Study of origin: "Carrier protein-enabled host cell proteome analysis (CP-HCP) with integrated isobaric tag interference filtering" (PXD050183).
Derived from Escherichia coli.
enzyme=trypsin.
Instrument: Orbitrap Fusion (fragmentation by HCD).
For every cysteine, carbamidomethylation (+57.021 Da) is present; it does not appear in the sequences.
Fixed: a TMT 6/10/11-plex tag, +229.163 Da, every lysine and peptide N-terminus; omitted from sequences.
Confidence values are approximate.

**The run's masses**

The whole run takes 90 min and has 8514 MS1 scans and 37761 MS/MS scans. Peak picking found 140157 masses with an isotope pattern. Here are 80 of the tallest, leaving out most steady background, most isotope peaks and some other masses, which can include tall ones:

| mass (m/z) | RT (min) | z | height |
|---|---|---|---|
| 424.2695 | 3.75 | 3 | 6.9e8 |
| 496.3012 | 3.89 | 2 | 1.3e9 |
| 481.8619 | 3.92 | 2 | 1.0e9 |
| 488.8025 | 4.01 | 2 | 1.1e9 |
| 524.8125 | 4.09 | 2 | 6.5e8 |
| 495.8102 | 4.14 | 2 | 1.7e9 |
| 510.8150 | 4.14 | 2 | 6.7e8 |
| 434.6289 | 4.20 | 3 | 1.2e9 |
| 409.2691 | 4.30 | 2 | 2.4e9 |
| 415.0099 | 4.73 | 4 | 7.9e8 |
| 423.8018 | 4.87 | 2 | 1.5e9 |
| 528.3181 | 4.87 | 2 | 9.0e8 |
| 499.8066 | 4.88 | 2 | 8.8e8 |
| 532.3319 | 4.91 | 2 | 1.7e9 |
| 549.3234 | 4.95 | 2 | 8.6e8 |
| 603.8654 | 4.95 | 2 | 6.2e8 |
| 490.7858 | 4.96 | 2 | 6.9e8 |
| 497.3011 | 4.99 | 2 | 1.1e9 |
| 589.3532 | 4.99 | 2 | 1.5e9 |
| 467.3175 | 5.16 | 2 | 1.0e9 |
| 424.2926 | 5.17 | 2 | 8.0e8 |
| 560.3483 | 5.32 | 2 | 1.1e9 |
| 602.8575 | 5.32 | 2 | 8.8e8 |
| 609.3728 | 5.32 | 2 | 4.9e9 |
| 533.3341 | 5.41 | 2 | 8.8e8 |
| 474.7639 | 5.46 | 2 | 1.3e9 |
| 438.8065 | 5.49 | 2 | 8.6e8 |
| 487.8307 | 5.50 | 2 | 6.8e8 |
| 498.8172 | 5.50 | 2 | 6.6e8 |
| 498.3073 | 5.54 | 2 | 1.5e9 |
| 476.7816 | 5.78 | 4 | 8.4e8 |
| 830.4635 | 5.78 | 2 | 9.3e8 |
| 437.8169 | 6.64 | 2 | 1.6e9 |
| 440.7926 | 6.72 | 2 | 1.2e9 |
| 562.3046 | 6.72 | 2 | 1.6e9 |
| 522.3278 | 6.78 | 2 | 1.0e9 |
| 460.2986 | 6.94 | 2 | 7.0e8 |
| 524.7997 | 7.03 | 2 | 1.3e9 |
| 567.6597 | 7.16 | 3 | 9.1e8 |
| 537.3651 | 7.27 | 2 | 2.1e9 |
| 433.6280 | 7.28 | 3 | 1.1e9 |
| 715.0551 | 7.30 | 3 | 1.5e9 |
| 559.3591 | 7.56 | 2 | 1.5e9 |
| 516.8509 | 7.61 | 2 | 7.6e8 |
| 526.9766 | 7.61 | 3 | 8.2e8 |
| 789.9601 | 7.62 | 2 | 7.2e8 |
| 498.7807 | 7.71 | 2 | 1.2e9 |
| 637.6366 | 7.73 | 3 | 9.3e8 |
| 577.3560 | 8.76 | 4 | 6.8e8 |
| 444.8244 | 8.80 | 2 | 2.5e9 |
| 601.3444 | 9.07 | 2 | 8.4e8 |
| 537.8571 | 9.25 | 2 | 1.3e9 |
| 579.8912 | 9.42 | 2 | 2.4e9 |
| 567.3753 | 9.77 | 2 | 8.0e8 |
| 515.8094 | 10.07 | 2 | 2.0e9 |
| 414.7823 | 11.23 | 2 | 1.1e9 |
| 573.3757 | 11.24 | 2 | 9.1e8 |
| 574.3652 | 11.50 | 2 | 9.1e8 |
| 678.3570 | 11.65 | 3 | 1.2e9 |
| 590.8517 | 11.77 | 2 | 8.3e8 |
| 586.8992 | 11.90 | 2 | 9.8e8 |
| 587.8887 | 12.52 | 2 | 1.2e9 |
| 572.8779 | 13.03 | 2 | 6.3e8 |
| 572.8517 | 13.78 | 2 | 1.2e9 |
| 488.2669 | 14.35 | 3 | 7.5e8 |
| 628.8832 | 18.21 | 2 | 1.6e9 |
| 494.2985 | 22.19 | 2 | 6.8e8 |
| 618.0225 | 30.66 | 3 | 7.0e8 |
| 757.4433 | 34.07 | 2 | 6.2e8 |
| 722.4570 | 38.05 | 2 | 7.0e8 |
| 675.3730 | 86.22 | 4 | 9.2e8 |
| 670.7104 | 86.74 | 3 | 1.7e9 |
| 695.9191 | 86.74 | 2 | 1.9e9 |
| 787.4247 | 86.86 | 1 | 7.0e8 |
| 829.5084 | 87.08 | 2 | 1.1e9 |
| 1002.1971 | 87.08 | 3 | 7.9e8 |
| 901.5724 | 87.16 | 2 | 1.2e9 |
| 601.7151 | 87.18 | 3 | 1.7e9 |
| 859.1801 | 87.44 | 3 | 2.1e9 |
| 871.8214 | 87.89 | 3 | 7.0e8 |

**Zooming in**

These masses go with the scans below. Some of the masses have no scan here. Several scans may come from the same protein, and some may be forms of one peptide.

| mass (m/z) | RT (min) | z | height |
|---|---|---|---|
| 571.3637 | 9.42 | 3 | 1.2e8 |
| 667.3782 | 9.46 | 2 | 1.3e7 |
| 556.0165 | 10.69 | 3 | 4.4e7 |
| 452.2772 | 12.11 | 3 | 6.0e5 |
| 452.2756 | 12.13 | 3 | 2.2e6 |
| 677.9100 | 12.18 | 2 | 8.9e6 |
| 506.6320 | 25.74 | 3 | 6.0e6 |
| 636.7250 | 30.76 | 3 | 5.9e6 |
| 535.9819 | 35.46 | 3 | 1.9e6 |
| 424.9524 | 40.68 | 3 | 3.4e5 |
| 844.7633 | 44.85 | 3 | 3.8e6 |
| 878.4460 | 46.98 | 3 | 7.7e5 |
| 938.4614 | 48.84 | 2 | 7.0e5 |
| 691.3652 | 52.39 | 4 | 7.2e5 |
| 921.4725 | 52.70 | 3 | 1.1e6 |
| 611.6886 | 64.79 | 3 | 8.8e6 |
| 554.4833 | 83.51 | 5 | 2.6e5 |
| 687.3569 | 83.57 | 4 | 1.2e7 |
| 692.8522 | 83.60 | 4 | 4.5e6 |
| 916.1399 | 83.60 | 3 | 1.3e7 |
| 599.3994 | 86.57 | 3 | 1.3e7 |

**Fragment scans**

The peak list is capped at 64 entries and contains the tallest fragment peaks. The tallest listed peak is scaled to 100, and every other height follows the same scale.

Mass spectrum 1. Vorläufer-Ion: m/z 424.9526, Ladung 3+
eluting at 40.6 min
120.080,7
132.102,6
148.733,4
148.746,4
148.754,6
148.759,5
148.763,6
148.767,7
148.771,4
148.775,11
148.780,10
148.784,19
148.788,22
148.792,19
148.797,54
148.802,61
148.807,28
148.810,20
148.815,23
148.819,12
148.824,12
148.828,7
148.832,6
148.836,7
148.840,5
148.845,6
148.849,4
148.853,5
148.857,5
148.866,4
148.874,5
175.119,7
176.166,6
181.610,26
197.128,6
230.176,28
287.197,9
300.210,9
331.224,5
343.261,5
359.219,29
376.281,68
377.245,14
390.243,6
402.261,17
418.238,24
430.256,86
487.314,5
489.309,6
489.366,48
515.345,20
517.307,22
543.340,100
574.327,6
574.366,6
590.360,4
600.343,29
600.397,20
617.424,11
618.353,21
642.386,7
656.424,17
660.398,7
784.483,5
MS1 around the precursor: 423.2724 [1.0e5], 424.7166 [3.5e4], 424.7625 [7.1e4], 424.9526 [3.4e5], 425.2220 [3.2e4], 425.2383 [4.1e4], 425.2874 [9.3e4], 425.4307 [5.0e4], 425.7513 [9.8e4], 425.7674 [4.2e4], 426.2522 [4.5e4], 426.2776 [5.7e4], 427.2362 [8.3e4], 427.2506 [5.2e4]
ID: EALLQLK
Chance of being right: 90%
From: Ribose import ATP-binding protein RbsA 1 (rbsA1, Q8XAW7) (or a close relative)
Labelled peaks: 376.28 = y1, 489.37 = y2, 617.42 = y3, 359.22 = b1, 430.26 = b2, 543.34 = b3, 656.42 = b4, 784.48 = b5, 600.40 = y3-NH3, 331.22 = a1, 402.26 = a2, 515.35 = a3

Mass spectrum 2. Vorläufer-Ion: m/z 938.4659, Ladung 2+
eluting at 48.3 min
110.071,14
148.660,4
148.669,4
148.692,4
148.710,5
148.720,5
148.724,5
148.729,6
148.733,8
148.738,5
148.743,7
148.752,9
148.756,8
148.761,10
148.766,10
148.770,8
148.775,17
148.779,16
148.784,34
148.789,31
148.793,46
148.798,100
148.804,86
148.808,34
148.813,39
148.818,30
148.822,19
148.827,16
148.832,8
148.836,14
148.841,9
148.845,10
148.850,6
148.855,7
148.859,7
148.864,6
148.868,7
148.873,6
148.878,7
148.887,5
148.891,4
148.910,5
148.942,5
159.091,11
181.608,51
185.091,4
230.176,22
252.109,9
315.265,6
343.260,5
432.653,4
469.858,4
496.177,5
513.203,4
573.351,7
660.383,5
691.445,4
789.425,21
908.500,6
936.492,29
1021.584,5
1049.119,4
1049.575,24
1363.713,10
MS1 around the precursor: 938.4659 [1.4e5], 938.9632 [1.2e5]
ID: ITESEFLWQHNQD
Chance of being right: 75%
Runners-up: something else (25%)
From: Transaldolase B (talB, P0A871), if the peptide is right
Labelled peaks: 513.20 = y4, 343.26 = b1, 573.35 = b3, 660.38 = b4, 789.43 = b5, 936.49 = b6, 1049.58 = b7, 1363.71 = b9, 496.18 = y4-NH3, 315.27 = a1, 908.50 = a6, 1021.58 = a7, 110.07 = imm(H), 159.09 = imm(W)

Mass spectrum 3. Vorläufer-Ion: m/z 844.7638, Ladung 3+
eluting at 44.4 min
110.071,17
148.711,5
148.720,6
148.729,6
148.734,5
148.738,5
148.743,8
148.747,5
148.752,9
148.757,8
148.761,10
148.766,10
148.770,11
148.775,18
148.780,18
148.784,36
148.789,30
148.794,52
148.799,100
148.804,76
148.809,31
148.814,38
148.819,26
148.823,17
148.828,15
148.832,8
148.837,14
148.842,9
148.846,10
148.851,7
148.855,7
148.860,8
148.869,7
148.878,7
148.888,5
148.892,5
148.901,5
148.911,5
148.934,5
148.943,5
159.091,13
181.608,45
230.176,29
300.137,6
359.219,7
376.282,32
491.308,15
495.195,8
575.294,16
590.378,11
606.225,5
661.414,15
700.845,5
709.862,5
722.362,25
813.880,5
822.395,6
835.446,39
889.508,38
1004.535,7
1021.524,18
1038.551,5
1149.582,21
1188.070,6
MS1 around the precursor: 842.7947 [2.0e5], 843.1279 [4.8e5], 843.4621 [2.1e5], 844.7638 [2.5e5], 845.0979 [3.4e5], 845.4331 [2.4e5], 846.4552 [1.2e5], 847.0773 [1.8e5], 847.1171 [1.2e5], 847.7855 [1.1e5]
ID: ESEFLWQHNQDPMAVDK
Chance of being right: 99%
From: Transaldolase B (talB, P0A871)
Labelled peaks: 376.28 = y1, 491.31 = y2, 590.38 = y3, 661.41 = y4, 889.51 = y6, 1004.54 = y7, 359.22 = b1, 575.29 = b3, 722.36 = b4, 835.45 = b5, 1021.52 = b6, 1149.58 = b7, 700.85 = b9 2+, 822.40 = b11 2+, 813.88 = b11-NH3 2+, 300.14 = internal PMA, 110.07 = imm(H), 159.09 = imm(W)

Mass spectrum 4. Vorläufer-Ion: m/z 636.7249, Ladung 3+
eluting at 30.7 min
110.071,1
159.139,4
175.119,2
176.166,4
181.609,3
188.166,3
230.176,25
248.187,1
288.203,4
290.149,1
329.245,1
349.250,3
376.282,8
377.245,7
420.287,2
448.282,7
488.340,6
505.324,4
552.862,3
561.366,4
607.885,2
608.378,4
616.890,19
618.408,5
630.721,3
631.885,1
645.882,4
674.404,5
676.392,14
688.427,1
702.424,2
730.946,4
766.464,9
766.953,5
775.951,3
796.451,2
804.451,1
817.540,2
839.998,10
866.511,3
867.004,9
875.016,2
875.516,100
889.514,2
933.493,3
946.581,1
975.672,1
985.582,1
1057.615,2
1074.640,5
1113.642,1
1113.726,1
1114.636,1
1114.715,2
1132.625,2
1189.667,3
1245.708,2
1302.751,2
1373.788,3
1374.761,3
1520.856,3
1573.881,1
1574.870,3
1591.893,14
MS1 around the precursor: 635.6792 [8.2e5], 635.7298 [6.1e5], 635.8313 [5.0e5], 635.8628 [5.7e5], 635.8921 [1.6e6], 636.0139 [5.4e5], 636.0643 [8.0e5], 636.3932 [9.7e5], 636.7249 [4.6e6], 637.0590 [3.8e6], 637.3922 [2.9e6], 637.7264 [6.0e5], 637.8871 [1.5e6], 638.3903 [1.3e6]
ID: FAIDQEKLEK
Chance of being right: 99%
From: Transaldolase B (talB, P0A871)
Labelled peaks: 376.28 = y1, 505.32 = y2, 618.41 = y3, 975.67 = y4, 488.34 = y4 2+, 552.86 = y5 2+, 616.89 = y6 2+, 674.40 = y7 2+, 730.95 = y8 2+, 766.46 = y9 2+, 377.25 = b1, 448.28 = b2, 561.37 = b3, 676.39 = b4, 804.45 = b5, 933.49 = b6, 645.88 = b7 2+, 702.42 = b8 2+, 766.95 = b9 2+, 607.89 = y6-H2O 2+, 608.38 = y6-NH3 2+, 349.25 = a1, 420.29 = a2, 630.72 = precursor-H2O 3+

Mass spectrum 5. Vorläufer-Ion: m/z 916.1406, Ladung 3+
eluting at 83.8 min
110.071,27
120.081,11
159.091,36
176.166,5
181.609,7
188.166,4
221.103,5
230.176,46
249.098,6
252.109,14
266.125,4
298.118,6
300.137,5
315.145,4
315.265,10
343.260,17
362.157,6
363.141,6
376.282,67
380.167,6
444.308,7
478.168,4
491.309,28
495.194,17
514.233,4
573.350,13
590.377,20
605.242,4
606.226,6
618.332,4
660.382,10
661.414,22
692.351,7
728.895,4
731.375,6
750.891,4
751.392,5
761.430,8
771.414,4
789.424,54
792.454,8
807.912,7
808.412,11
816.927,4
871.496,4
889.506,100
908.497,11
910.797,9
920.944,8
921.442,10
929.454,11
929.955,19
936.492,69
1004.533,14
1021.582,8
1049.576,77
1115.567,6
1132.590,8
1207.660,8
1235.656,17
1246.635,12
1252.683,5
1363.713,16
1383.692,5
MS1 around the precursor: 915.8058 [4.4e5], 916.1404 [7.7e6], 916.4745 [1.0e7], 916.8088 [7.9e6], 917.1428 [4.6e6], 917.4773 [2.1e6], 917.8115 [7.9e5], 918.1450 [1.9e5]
Relative to scan 3, the neutral mass is about 214.13 Da heavier. The peaks in common include scan 3's y1, y2, y3, y4, y6 and y7. Shifted by that mass: that scan's b1 to 573.35 (b3 here), b3 to 789.42 (b5 here), b4 to 936.49 (b6 here), b5 to 1049.58 (b7 here), b6 to 1235.66 (b8 here).
ID: ITESEFLWQHNQDPMAVDK
Chance of being right: 99%
From: Transaldolase B (talB, P0A871)
Labelled peaks: 376.28 = y1, 491.31 = y2, 590.38 = y3, 661.41 = y4, 792.45 = y5, 889.51 = y6, 1004.53 = y7, 1132.59 = y8, 1246.64 = y9, 1383.69 = y10, 692.35 = y10 2+, 343.26 = b1, 444.31 = b2, 573.35 = b3, 660.38 = b4, 789.42 = b5, 936.49 = b6, 1049.58 = b7, 1235.66 = b8, 1363.71 = b9, 750.89 = b10 2+, 807.91 = b11 2+, 929.45 = b13 2+, 871.50 = y6-H2O, 1115.57 = y8-NH3, 771.41 = b5-H2O, 920.94 = b13-NH3 2+, 315.27 = a1, 761.43 = a5, 908.50 = a6, 1021.58 = a7, 1207.66 = a8, 252.11 = internal HN, 266.13 = internal QH, 300.14 = internal PMA, 315.15 = internal WQ, 380.17 = internal QHN, 495.19 = internal HNQD, 514.23 = internal PMAVD, 110.07 = imm(H), 120.08 = imm(F), 159.09 = imm(W), 751.39 = b10 2+ iso1, 808.41 = b11 2+ iso1, 921.44 = b13-NH3 2+ iso1, 929.96 = b13 2+ iso1

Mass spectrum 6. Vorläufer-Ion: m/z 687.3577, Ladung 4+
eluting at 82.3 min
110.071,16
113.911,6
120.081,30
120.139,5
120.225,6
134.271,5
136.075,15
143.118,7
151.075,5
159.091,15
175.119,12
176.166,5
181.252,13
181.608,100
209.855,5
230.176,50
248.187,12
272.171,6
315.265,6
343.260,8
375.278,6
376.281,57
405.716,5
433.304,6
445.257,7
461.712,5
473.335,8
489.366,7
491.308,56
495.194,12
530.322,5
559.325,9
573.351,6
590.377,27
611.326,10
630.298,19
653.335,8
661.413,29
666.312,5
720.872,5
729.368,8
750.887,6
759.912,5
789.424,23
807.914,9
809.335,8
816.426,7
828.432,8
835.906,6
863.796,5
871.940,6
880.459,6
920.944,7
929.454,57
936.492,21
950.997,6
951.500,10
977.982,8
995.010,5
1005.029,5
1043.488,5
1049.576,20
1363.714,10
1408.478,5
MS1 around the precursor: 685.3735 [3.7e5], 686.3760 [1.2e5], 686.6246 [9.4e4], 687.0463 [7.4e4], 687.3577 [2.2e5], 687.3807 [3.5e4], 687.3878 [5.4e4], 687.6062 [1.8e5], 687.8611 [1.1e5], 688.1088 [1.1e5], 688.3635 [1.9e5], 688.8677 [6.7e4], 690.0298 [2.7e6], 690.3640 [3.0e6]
The same neutral mass as scan 5, at another charge, but 2 min earlier. Recurring here: scan 5's b9, b10 2+, b11 2+, b13 2+, y1, y2, y3 and y4.
ID: ITESEFLWQHNQDPMAVDK
Chance of being right: 99%
From: Transaldolase B (talB, P0A871)
Labelled peaks: 376.28 = y1, 491.31 = y2, 590.38 = y3, 661.41 = y4, 445.26 = y6 2+, 653.34 = y14 3+, 343.26 = b1, 573.35 = b3, 789.42 = b5, 936.49 = b6, 1049.58 = b7, 1363.71 = b9, 750.89 = b10 2+, 807.91 = b11 2+, 871.94 = b12 2+, 929.45 = b13 2+, 977.98 = b14 2+, 1043.49 = b15 2+, 920.94 = b13-NH3 2+, 315.27 = a1, 495.19 = internal HNQD, 110.07 = imm(H), 120.08 = imm(F), 159.09 = imm(W)

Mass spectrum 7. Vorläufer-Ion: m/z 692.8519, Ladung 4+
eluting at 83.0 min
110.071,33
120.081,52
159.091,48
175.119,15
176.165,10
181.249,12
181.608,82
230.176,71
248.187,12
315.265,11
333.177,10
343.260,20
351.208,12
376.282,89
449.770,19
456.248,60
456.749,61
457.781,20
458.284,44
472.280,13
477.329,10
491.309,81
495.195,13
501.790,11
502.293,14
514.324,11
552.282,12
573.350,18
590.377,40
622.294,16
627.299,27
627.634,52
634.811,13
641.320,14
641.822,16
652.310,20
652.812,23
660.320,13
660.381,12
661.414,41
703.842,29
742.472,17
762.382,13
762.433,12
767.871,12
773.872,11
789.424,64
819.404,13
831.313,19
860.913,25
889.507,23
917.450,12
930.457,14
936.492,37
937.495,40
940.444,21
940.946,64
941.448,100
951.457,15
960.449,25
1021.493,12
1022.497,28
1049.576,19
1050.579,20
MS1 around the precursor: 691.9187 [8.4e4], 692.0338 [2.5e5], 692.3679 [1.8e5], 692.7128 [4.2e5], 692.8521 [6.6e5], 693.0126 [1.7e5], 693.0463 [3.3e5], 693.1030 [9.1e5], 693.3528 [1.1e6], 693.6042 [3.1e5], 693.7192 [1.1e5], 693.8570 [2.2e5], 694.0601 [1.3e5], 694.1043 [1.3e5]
Compared with scan 6, this peptide measures about 21.98 Da heavier. Shared peaks include that scan's b3, b5, b6, b7, y1, y2, y3 and y4. Shifted by that mass, divided by the ion's charge: scan 6's b13 2+ to 940.44.
ID: ITESEFLWQHNQDPMAVDK with a sodium ion in place of a proton (+21.982 Da) (unlocalised)
Chance of being right: 90%
From: Transaldolase B (talB, P0A871)
Labelled peaks: 376.28 = y1, 491.31 = y2, 590.38 = y3, 661.41 = y4, 889.51 = y6, 634.81 = y9 2+, 343.26 = b1, 573.35 = b3, 660.38 = b4, 789.42 = b5, 936.49 = b6, 1049.58 = b7, 940.44 = b13 2+, 315.27 = a1, 110.07 = imm(H), 120.08 = imm(F), 159.09 = imm(W), 937.50 = b6 iso1, 1050.58 = b7 iso1

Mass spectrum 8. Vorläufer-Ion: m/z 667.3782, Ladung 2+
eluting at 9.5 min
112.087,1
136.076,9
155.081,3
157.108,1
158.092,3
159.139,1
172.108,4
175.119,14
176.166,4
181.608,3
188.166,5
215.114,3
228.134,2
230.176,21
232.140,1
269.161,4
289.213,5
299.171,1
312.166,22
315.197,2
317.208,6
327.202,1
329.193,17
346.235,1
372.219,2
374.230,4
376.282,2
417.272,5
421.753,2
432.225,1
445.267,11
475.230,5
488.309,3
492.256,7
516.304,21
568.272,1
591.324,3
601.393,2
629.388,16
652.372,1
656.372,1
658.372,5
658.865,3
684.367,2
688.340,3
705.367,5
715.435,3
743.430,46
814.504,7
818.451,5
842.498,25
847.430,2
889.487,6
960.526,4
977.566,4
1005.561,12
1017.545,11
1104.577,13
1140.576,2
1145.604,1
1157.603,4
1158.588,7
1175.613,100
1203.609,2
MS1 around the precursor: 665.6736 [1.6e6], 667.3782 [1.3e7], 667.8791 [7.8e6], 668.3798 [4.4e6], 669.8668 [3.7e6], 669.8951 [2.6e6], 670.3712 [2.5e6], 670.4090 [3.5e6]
ID: SGAALNVYPGR
Chance of being right: 99%
From: Ribose import ATP-binding protein RbsA 1 (rbsA1, Q8XAW7) (or a close relative)
Labelled peaks: 175.12 = y1, 232.14 = y2, 329.19 = y3, 492.26 = y4, 591.32 = y5, 705.37 = y6, 818.45 = y7, 889.49 = y8, 960.53 = y9, 1017.55 = y10, 374.23 = b2, 445.27 = b3, 516.30 = b4, 629.39 = b5, 743.43 = b6, 842.50 = b7, 1005.56 = b8, 157.11 = y1-H2O, 158.09 = y1-NH3, 215.11 = y2-NH3, 312.17 = y3-NH3, 475.23 = y4-NH3, 688.34 = y6-NH3, 346.24 = a2, 417.27 = a3, 814.50 = a7, 977.57 = a8, 658.37 = precursor-H2O 2+, 658.87 = precursor-NH3 2+, 155.08 = internal PG, 228.13 = internal LN, 299.17 = internal ALN, 327.20 = internal LNV, 112.09 = imm(R-NH3), 136.08 = imm(Y)

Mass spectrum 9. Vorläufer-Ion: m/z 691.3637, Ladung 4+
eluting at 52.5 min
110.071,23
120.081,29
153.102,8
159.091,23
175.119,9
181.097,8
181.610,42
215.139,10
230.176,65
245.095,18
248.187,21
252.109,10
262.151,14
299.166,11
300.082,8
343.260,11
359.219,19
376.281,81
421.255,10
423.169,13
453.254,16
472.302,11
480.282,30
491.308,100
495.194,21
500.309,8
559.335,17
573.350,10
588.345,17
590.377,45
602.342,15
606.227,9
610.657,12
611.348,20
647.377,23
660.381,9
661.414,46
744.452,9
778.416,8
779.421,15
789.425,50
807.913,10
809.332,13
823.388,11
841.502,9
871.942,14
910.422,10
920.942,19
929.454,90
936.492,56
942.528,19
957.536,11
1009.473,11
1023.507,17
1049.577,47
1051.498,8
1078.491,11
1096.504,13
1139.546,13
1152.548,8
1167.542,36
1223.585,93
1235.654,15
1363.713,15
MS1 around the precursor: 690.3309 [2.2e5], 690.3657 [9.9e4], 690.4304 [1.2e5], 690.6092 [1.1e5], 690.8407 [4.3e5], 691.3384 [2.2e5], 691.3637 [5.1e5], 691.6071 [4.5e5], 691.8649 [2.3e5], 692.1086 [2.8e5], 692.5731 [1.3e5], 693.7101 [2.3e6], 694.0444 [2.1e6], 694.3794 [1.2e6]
Relative to scan 6, this peptide measures about 16.02 Da heavier. Shared peaks include that scan's b9, b11 2+, b12 2+, b13 2+, y1, y2, y3 and y4. Shifted by that mass, divided by the ion's charge: that scan's b15 2+ to 1051.50.
ID: ITESEFLWQHNQDPM(ox)AVDK
Chance of being right: 90%
From: Transaldolase B (talB, P0A871)
Labelled peaks: 376.28 = y1, 491.31 = y2, 590.38 = y3, 661.41 = y4, 453.25 = y6 2+, 343.26 = b1, 573.35 = b3, 660.38 = b4, 789.43 = b5, 936.49 = b6, 1049.58 = b7, 1235.65 = b8, 1363.71 = b9, 807.91 = b11 2+, 871.94 = b12 2+, 929.45 = b13 2+, 1051.50 = b15 2+, 744.45 = y5-CH4SO, 841.50 = y6-CH4SO, 421.26 = y6-CH4SO 2+, 920.94 = b13-NH3 2+, 1078.49 = b16-NH3 2+, 245.10 = internal PM(ox), 252.11 = internal HN, 495.19 = internal HNQD, 110.07 = imm(H), 120.08 = imm(F), 159.09 = imm(W)

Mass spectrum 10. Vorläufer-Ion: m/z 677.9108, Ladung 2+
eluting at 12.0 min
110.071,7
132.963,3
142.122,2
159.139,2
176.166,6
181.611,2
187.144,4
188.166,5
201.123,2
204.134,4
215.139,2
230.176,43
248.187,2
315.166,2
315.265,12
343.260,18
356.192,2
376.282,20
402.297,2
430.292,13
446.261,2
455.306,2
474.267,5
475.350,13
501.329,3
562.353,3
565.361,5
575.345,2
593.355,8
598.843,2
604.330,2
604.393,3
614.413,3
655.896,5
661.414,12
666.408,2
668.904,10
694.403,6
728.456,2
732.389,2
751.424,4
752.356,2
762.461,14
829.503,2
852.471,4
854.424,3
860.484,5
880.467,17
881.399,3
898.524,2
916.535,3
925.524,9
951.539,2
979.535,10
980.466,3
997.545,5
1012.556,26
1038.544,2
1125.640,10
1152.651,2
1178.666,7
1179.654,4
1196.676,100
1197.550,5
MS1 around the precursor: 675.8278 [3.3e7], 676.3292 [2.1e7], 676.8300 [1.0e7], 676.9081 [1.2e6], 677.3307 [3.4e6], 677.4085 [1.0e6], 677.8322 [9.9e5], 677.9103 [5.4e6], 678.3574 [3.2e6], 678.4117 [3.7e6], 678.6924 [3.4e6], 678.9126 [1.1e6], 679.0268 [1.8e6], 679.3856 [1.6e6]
ID: LSYTGEVK
Chance of being right: 99%
From: Transaldolase B (talB, P0A871)
Labelled peaks: 376.28 = y1, 475.35 = y2, 604.39 = y3, 661.41 = y4, 762.46 = y5, 925.52 = y6, 1012.56 = y7, 343.26 = b1, 430.29 = b2, 593.36 = b3, 694.40 = b4, 751.42 = b5, 880.47 = b6, 979.54 = b7, 575.35 = b3-H2O, 315.27 = a1, 402.30 = a2, 565.36 = a3, 666.41 = a4, 852.47 = a6, 951.54 = a7, 668.90 = precursor-H2O 2+

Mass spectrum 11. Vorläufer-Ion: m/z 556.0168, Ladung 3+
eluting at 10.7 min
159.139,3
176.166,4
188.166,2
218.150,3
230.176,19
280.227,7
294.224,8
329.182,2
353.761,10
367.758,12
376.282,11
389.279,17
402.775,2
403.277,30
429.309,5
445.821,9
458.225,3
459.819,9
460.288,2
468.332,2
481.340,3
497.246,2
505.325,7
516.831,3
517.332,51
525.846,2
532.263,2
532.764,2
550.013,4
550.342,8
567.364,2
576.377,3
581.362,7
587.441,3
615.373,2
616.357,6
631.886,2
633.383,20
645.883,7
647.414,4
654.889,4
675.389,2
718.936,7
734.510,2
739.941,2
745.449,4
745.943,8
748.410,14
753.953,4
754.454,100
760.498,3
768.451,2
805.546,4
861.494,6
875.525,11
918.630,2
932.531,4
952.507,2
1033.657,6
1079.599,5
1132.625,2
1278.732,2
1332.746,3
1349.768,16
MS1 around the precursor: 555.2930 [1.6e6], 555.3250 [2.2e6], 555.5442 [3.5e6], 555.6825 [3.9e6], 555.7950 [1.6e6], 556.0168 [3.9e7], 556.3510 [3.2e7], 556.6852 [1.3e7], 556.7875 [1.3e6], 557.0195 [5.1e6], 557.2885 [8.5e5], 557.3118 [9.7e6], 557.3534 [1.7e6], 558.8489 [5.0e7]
ID: KFAIDQEK
Chance of being right: 99%
From: Transaldolase B (talB, P0A871)
Labelled peaks: 376.28 = y1, 505.33 = y2, 633.38 = y3, 748.41 = y4, 861.49 = y5, 932.53 = y6, 1079.60 = y7, 587.44 = b1, 294.22 = b1 2+, 734.51 = b2, 367.76 = b2 2+, 805.55 = b3, 403.28 = b3 2+, 918.63 = b4, 459.82 = b4 2+, 1033.66 = b5, 517.33 = b5 2+, 581.36 = b6 2+, 645.88 = b7 2+, 615.37 = y3-H2O, 616.36 = y3-NH3, 550.01 = precursor-H2O 3+, 550.34 = precursor-NH3 3+

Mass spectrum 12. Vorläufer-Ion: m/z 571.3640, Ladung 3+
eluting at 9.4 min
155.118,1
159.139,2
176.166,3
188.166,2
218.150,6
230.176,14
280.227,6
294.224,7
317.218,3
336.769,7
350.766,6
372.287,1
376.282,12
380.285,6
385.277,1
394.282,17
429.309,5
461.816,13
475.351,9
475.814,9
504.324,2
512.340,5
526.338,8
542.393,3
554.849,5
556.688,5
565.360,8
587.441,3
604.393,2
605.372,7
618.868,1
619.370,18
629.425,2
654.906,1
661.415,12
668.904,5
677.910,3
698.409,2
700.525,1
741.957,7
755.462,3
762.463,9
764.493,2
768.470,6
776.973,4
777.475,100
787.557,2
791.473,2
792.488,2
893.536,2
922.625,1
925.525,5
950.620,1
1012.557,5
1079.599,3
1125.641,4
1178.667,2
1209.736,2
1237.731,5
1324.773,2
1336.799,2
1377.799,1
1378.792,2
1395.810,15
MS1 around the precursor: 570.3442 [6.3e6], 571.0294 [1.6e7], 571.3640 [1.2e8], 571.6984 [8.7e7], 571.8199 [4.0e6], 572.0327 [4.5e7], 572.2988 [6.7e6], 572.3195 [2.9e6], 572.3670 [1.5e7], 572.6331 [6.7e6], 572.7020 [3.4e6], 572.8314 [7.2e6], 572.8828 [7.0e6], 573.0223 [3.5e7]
Against scan 10, this peptide measures about 357.26 Da heavier. Recurring here: scan 10's y1, y2, y3, y4, y5, y6 and y7. Shifted by that mass: scan 10's b1 to 700.53 (b2 here), b2 to 787.56 (b3 here), b3 to 950.62 (b4 here), b6 to 1237.73 (b7 here), b7 to 1336.80 (b8 here).
ID: KLSYTGEVK
Chance of being right: 99%
From: Transaldolase B (talB, P0A871)
Labelled peaks: 376.28 = y1, 475.35 = y2, 604.39 = y3, 661.42 = y4, 762.46 = y5, 925.53 = y6, 1012.56 = y7, 1125.64 = y8, 587.44 = b1, 294.22 = b1 2+, 700.53 = b2, 350.77 = b2 2+, 787.56 = b3, 394.28 = b3 2+, 950.62 = b4, 475.81 = b4 2+, 526.34 = b5 2+, 554.85 = b6 2+, 1237.73 = b7, 619.37 = b7 2+, 1336.80 = b8, 668.90 = b8 2+, 385.28 = b3-H2O 2+, 922.63 = a4, 1209.74 = a7, 565.36 = precursor-H2O 3+

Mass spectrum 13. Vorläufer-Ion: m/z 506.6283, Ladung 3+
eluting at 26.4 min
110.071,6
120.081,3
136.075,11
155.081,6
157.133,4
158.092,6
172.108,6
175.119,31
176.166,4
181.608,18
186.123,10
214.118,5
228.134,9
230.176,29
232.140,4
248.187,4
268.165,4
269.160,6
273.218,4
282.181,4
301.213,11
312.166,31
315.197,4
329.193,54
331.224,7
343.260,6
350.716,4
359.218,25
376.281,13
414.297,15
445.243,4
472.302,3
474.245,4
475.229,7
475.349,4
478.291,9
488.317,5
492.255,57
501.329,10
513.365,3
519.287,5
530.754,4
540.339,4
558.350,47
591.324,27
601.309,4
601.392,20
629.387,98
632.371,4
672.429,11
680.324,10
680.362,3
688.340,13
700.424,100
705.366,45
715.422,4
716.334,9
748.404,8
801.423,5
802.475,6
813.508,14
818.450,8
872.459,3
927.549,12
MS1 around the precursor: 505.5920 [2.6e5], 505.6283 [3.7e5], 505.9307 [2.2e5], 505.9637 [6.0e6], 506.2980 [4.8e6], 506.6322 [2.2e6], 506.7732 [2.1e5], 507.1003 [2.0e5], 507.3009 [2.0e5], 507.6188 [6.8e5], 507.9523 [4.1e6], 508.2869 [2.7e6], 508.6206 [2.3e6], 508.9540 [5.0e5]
Compared with scan 8, this peptide measures about 184.12 Da heavier. Shared peaks include scan 8's y1, y2, y3, y4, y5, y6 and y7. Shifted by that mass: that scan's b2 to 558.35 (b4 here), b3 to 629.39 (b5 here), b4 to 700.42 (b6 here), b5 to 813.51 (b7 here), b6 to 927.55 (b8 here).
ID: ALSGAALNVYPGR
Chance of being right: 99%
From: Ribose import ATP-binding protein RbsA 1 (rbsA1, Q8XAW7) (or a close relative)
Labelled peaks: 175.12 = y1, 232.14 = y2, 329.19 = y3, 492.26 = y4, 591.32 = y5, 705.37 = y6, 818.45 = y7, 445.24 = y8 2+, 301.21 = b1, 414.30 = b2, 501.33 = b3, 558.35 = b4, 629.39 = b5, 700.42 = b6, 813.51 = b7, 927.55 = b8, 158.09 = y1-NH3, 312.17 = y3-NH3, 474.25 = y4-H2O, 475.23 = y4-NH3, 688.34 = y6-NH3, 801.42 = y7-NH3, 872.46 = y8-NH3, 540.34 = b4-H2O, 672.43 = a6, 155.08 = internal PG, 186.12 = internal NV-CO, 214.12 = internal NV, 228.13 = internal LN, 136.08 = imm(Y)

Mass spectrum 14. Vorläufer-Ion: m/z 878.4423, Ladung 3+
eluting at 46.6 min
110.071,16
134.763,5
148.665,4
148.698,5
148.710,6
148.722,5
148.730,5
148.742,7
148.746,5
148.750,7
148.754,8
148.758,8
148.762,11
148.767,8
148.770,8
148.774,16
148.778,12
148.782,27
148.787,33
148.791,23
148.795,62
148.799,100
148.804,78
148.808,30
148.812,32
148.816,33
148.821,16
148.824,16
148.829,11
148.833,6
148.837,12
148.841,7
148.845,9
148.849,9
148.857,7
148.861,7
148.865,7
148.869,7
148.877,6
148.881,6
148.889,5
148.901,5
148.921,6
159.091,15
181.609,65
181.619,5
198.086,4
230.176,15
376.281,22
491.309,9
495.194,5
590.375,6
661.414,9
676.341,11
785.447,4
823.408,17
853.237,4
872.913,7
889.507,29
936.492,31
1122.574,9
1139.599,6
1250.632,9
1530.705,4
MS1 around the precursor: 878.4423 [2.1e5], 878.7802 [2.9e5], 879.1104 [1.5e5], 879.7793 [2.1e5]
Relative to scan 3, this peptide measures about 101.04 Da heavier. Shared peaks include scan 3's y1, y2, y3, y4 and y6. Shifted by that mass: that scan's b3 to 676.34 (b4 here), b4 to 823.41 (b5 here), b5 to 936.49 (b6 here), b6 to 1122.57 (b7 here), b7 to 1250.63 (b8 here).
ID: TESEFLWQHNQDPMAVDK
Chance of being right: 99%
From: Transaldolase B (talB, P0A871)
Labelled peaks: 376.28 = y1, 491.31 = y2, 590.38 = y3, 661.41 = y4, 889.51 = y6, 676.34 = b4, 823.41 = b5, 936.49 = b6, 1122.57 = b7, 1250.63 = b8, 872.91 = b12 2+, 110.07 = imm(H), 159.09 = imm(W)

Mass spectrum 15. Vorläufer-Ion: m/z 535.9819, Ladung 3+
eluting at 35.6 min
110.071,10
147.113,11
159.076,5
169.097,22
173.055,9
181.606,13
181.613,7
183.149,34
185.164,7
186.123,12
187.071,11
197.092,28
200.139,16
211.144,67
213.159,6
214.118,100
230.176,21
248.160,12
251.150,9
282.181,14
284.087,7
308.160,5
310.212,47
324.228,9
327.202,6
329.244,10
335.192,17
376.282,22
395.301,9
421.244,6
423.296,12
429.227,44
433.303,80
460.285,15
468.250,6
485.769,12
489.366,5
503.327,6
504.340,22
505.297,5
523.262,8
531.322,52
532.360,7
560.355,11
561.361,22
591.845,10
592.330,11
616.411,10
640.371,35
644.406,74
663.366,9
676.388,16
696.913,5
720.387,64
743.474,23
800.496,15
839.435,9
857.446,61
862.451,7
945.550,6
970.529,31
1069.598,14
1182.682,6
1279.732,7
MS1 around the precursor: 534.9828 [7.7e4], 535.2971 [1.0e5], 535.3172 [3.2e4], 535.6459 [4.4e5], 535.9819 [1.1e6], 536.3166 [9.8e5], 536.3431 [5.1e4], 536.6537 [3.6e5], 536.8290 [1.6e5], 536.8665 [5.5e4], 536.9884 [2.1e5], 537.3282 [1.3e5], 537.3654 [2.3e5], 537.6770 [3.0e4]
ID: VMALVGEN(deam)GAGK with an M+1 precursor
Chance of being right: 90%
From: Ribose import ATP-binding protein RbsA 1 (rbsA1, Q8XAW7) (or a close relative)
Labelled peaks: 376.28 = y1, 433.30 = y2, 504.34 = y3, 561.36 = y4, 676.39 = y5, 862.45 = y7, 329.24 = b1, 460.29 = b2, 531.32 = b3, 644.41 = b4, 743.47 = b5, 800.50 = b6, 503.33 = a3, 616.41 = a4

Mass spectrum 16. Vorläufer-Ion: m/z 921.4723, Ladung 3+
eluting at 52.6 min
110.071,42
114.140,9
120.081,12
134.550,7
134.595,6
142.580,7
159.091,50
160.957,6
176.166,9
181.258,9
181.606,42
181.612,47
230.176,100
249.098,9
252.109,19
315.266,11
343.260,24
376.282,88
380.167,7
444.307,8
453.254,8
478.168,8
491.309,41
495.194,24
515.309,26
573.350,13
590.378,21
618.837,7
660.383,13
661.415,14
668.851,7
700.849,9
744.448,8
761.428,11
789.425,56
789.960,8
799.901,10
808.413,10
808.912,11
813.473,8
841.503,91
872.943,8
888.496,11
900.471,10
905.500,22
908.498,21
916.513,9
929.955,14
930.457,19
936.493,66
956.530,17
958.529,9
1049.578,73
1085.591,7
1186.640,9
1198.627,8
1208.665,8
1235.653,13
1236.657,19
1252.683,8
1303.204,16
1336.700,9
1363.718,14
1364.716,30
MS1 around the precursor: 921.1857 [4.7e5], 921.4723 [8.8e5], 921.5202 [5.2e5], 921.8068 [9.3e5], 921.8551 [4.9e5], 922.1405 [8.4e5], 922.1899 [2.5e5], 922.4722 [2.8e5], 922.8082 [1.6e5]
Same neutral mass as scan 9, at another charge and at about the same time. Shared peaks include that scan's b7, b8, b9, y1, y2, y3, y4 and y6 2+.
ID: ITESEFLWQHNQDPM(ox)AVDK
Chance of being right: 99%
From: Transaldolase B (talB, P0A871)
Labelled peaks: 376.28 = y1, 491.31 = y2, 590.38 = y3, 661.42 = y4, 905.50 = y6, 453.25 = y6 2+, 343.26 = b1, 444.31 = b2, 573.35 = b3, 660.38 = b4, 789.43 = b5, 936.49 = b6, 1049.58 = b7, 1235.65 = b8, 1363.72 = b9, 744.45 = y5-CH4SO, 841.50 = y6-CH4SO, 888.50 = y6-NH3, 956.53 = y7-CH4SO, 315.27 = a1, 761.43 = a5, 908.50 = a6, 110.07 = imm(H), 120.08 = imm(F), 159.09 = imm(W), 1236.66 = b8 iso1

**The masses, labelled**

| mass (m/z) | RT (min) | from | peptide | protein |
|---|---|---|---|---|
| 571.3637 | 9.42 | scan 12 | KLSYTGEVK | talB |
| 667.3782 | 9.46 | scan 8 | SGAALNVYPGR | rbsA1 (or a close relative) |
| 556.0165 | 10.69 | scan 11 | KFAIDQEK | talB |
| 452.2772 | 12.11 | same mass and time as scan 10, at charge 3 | LSYTGEVK | talB |
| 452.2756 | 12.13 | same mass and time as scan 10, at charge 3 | LSYTGEVK | talB |
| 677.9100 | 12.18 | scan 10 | LSYTGEVK | talB |
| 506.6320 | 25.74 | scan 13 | ALSGAALNVYPGR | rbsA1 (or a close relative) |
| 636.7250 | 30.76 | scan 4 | FAIDQEKLEK | talB |
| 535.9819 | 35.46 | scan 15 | VMALVGEN(deam)GAGK with an M+1 precursor | rbsA1 (or a close relative) |
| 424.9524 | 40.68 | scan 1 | EALLQLK | rbsA1 (or a close relative) |
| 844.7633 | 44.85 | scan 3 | ESEFLWQHNQDPMAVDK | talB |
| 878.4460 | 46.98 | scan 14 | TESEFLWQHNQDPMAVDK | talB |
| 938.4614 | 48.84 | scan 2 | ITESEFLWQHNQD (uncertain) | talB, if the peptide is right |
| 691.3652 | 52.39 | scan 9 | ITESEFLWQHNQDPM(ox)AVDK | talB |
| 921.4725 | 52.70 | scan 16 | ITESEFLWQHNQDPM(ox)AVDK | talB |
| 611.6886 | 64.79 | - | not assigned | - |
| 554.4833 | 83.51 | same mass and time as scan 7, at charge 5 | ITESEFLWQHNQDPMAVDK with a sodium ion in place of a proton (+21.982 Da); the site is not settled | talB |
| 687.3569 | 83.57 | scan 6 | ITESEFLWQHNQDPMAVDK | talB |
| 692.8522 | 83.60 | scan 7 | ITESEFLWQHNQDPMAVDK with a sodium ion in place of a proton (+21.982 Da); the site is not settled | talB |
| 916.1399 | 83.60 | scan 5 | ITESEFLWQHNQDPMAVDK | talB |
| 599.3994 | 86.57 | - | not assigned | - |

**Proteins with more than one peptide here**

- Scans 1, 8, 13 and 15: 4 peptides of Ribose import ATP-binding protein RbsA 1 (rbsA1, Q8XAW7). These scans cover residues 2-8 and 19-43 of its 501 residues. Each could also come from a close relative.
- Scans 3, 4, 5, 6, 7, 9, 10, 11, 12, 14 and 16: 7 peptides of Transaldolase B (talB, P0A871). These scans cover residues 262-270, 276-294 and 301-311 of its 317 residues. Scan 2 may belong here too.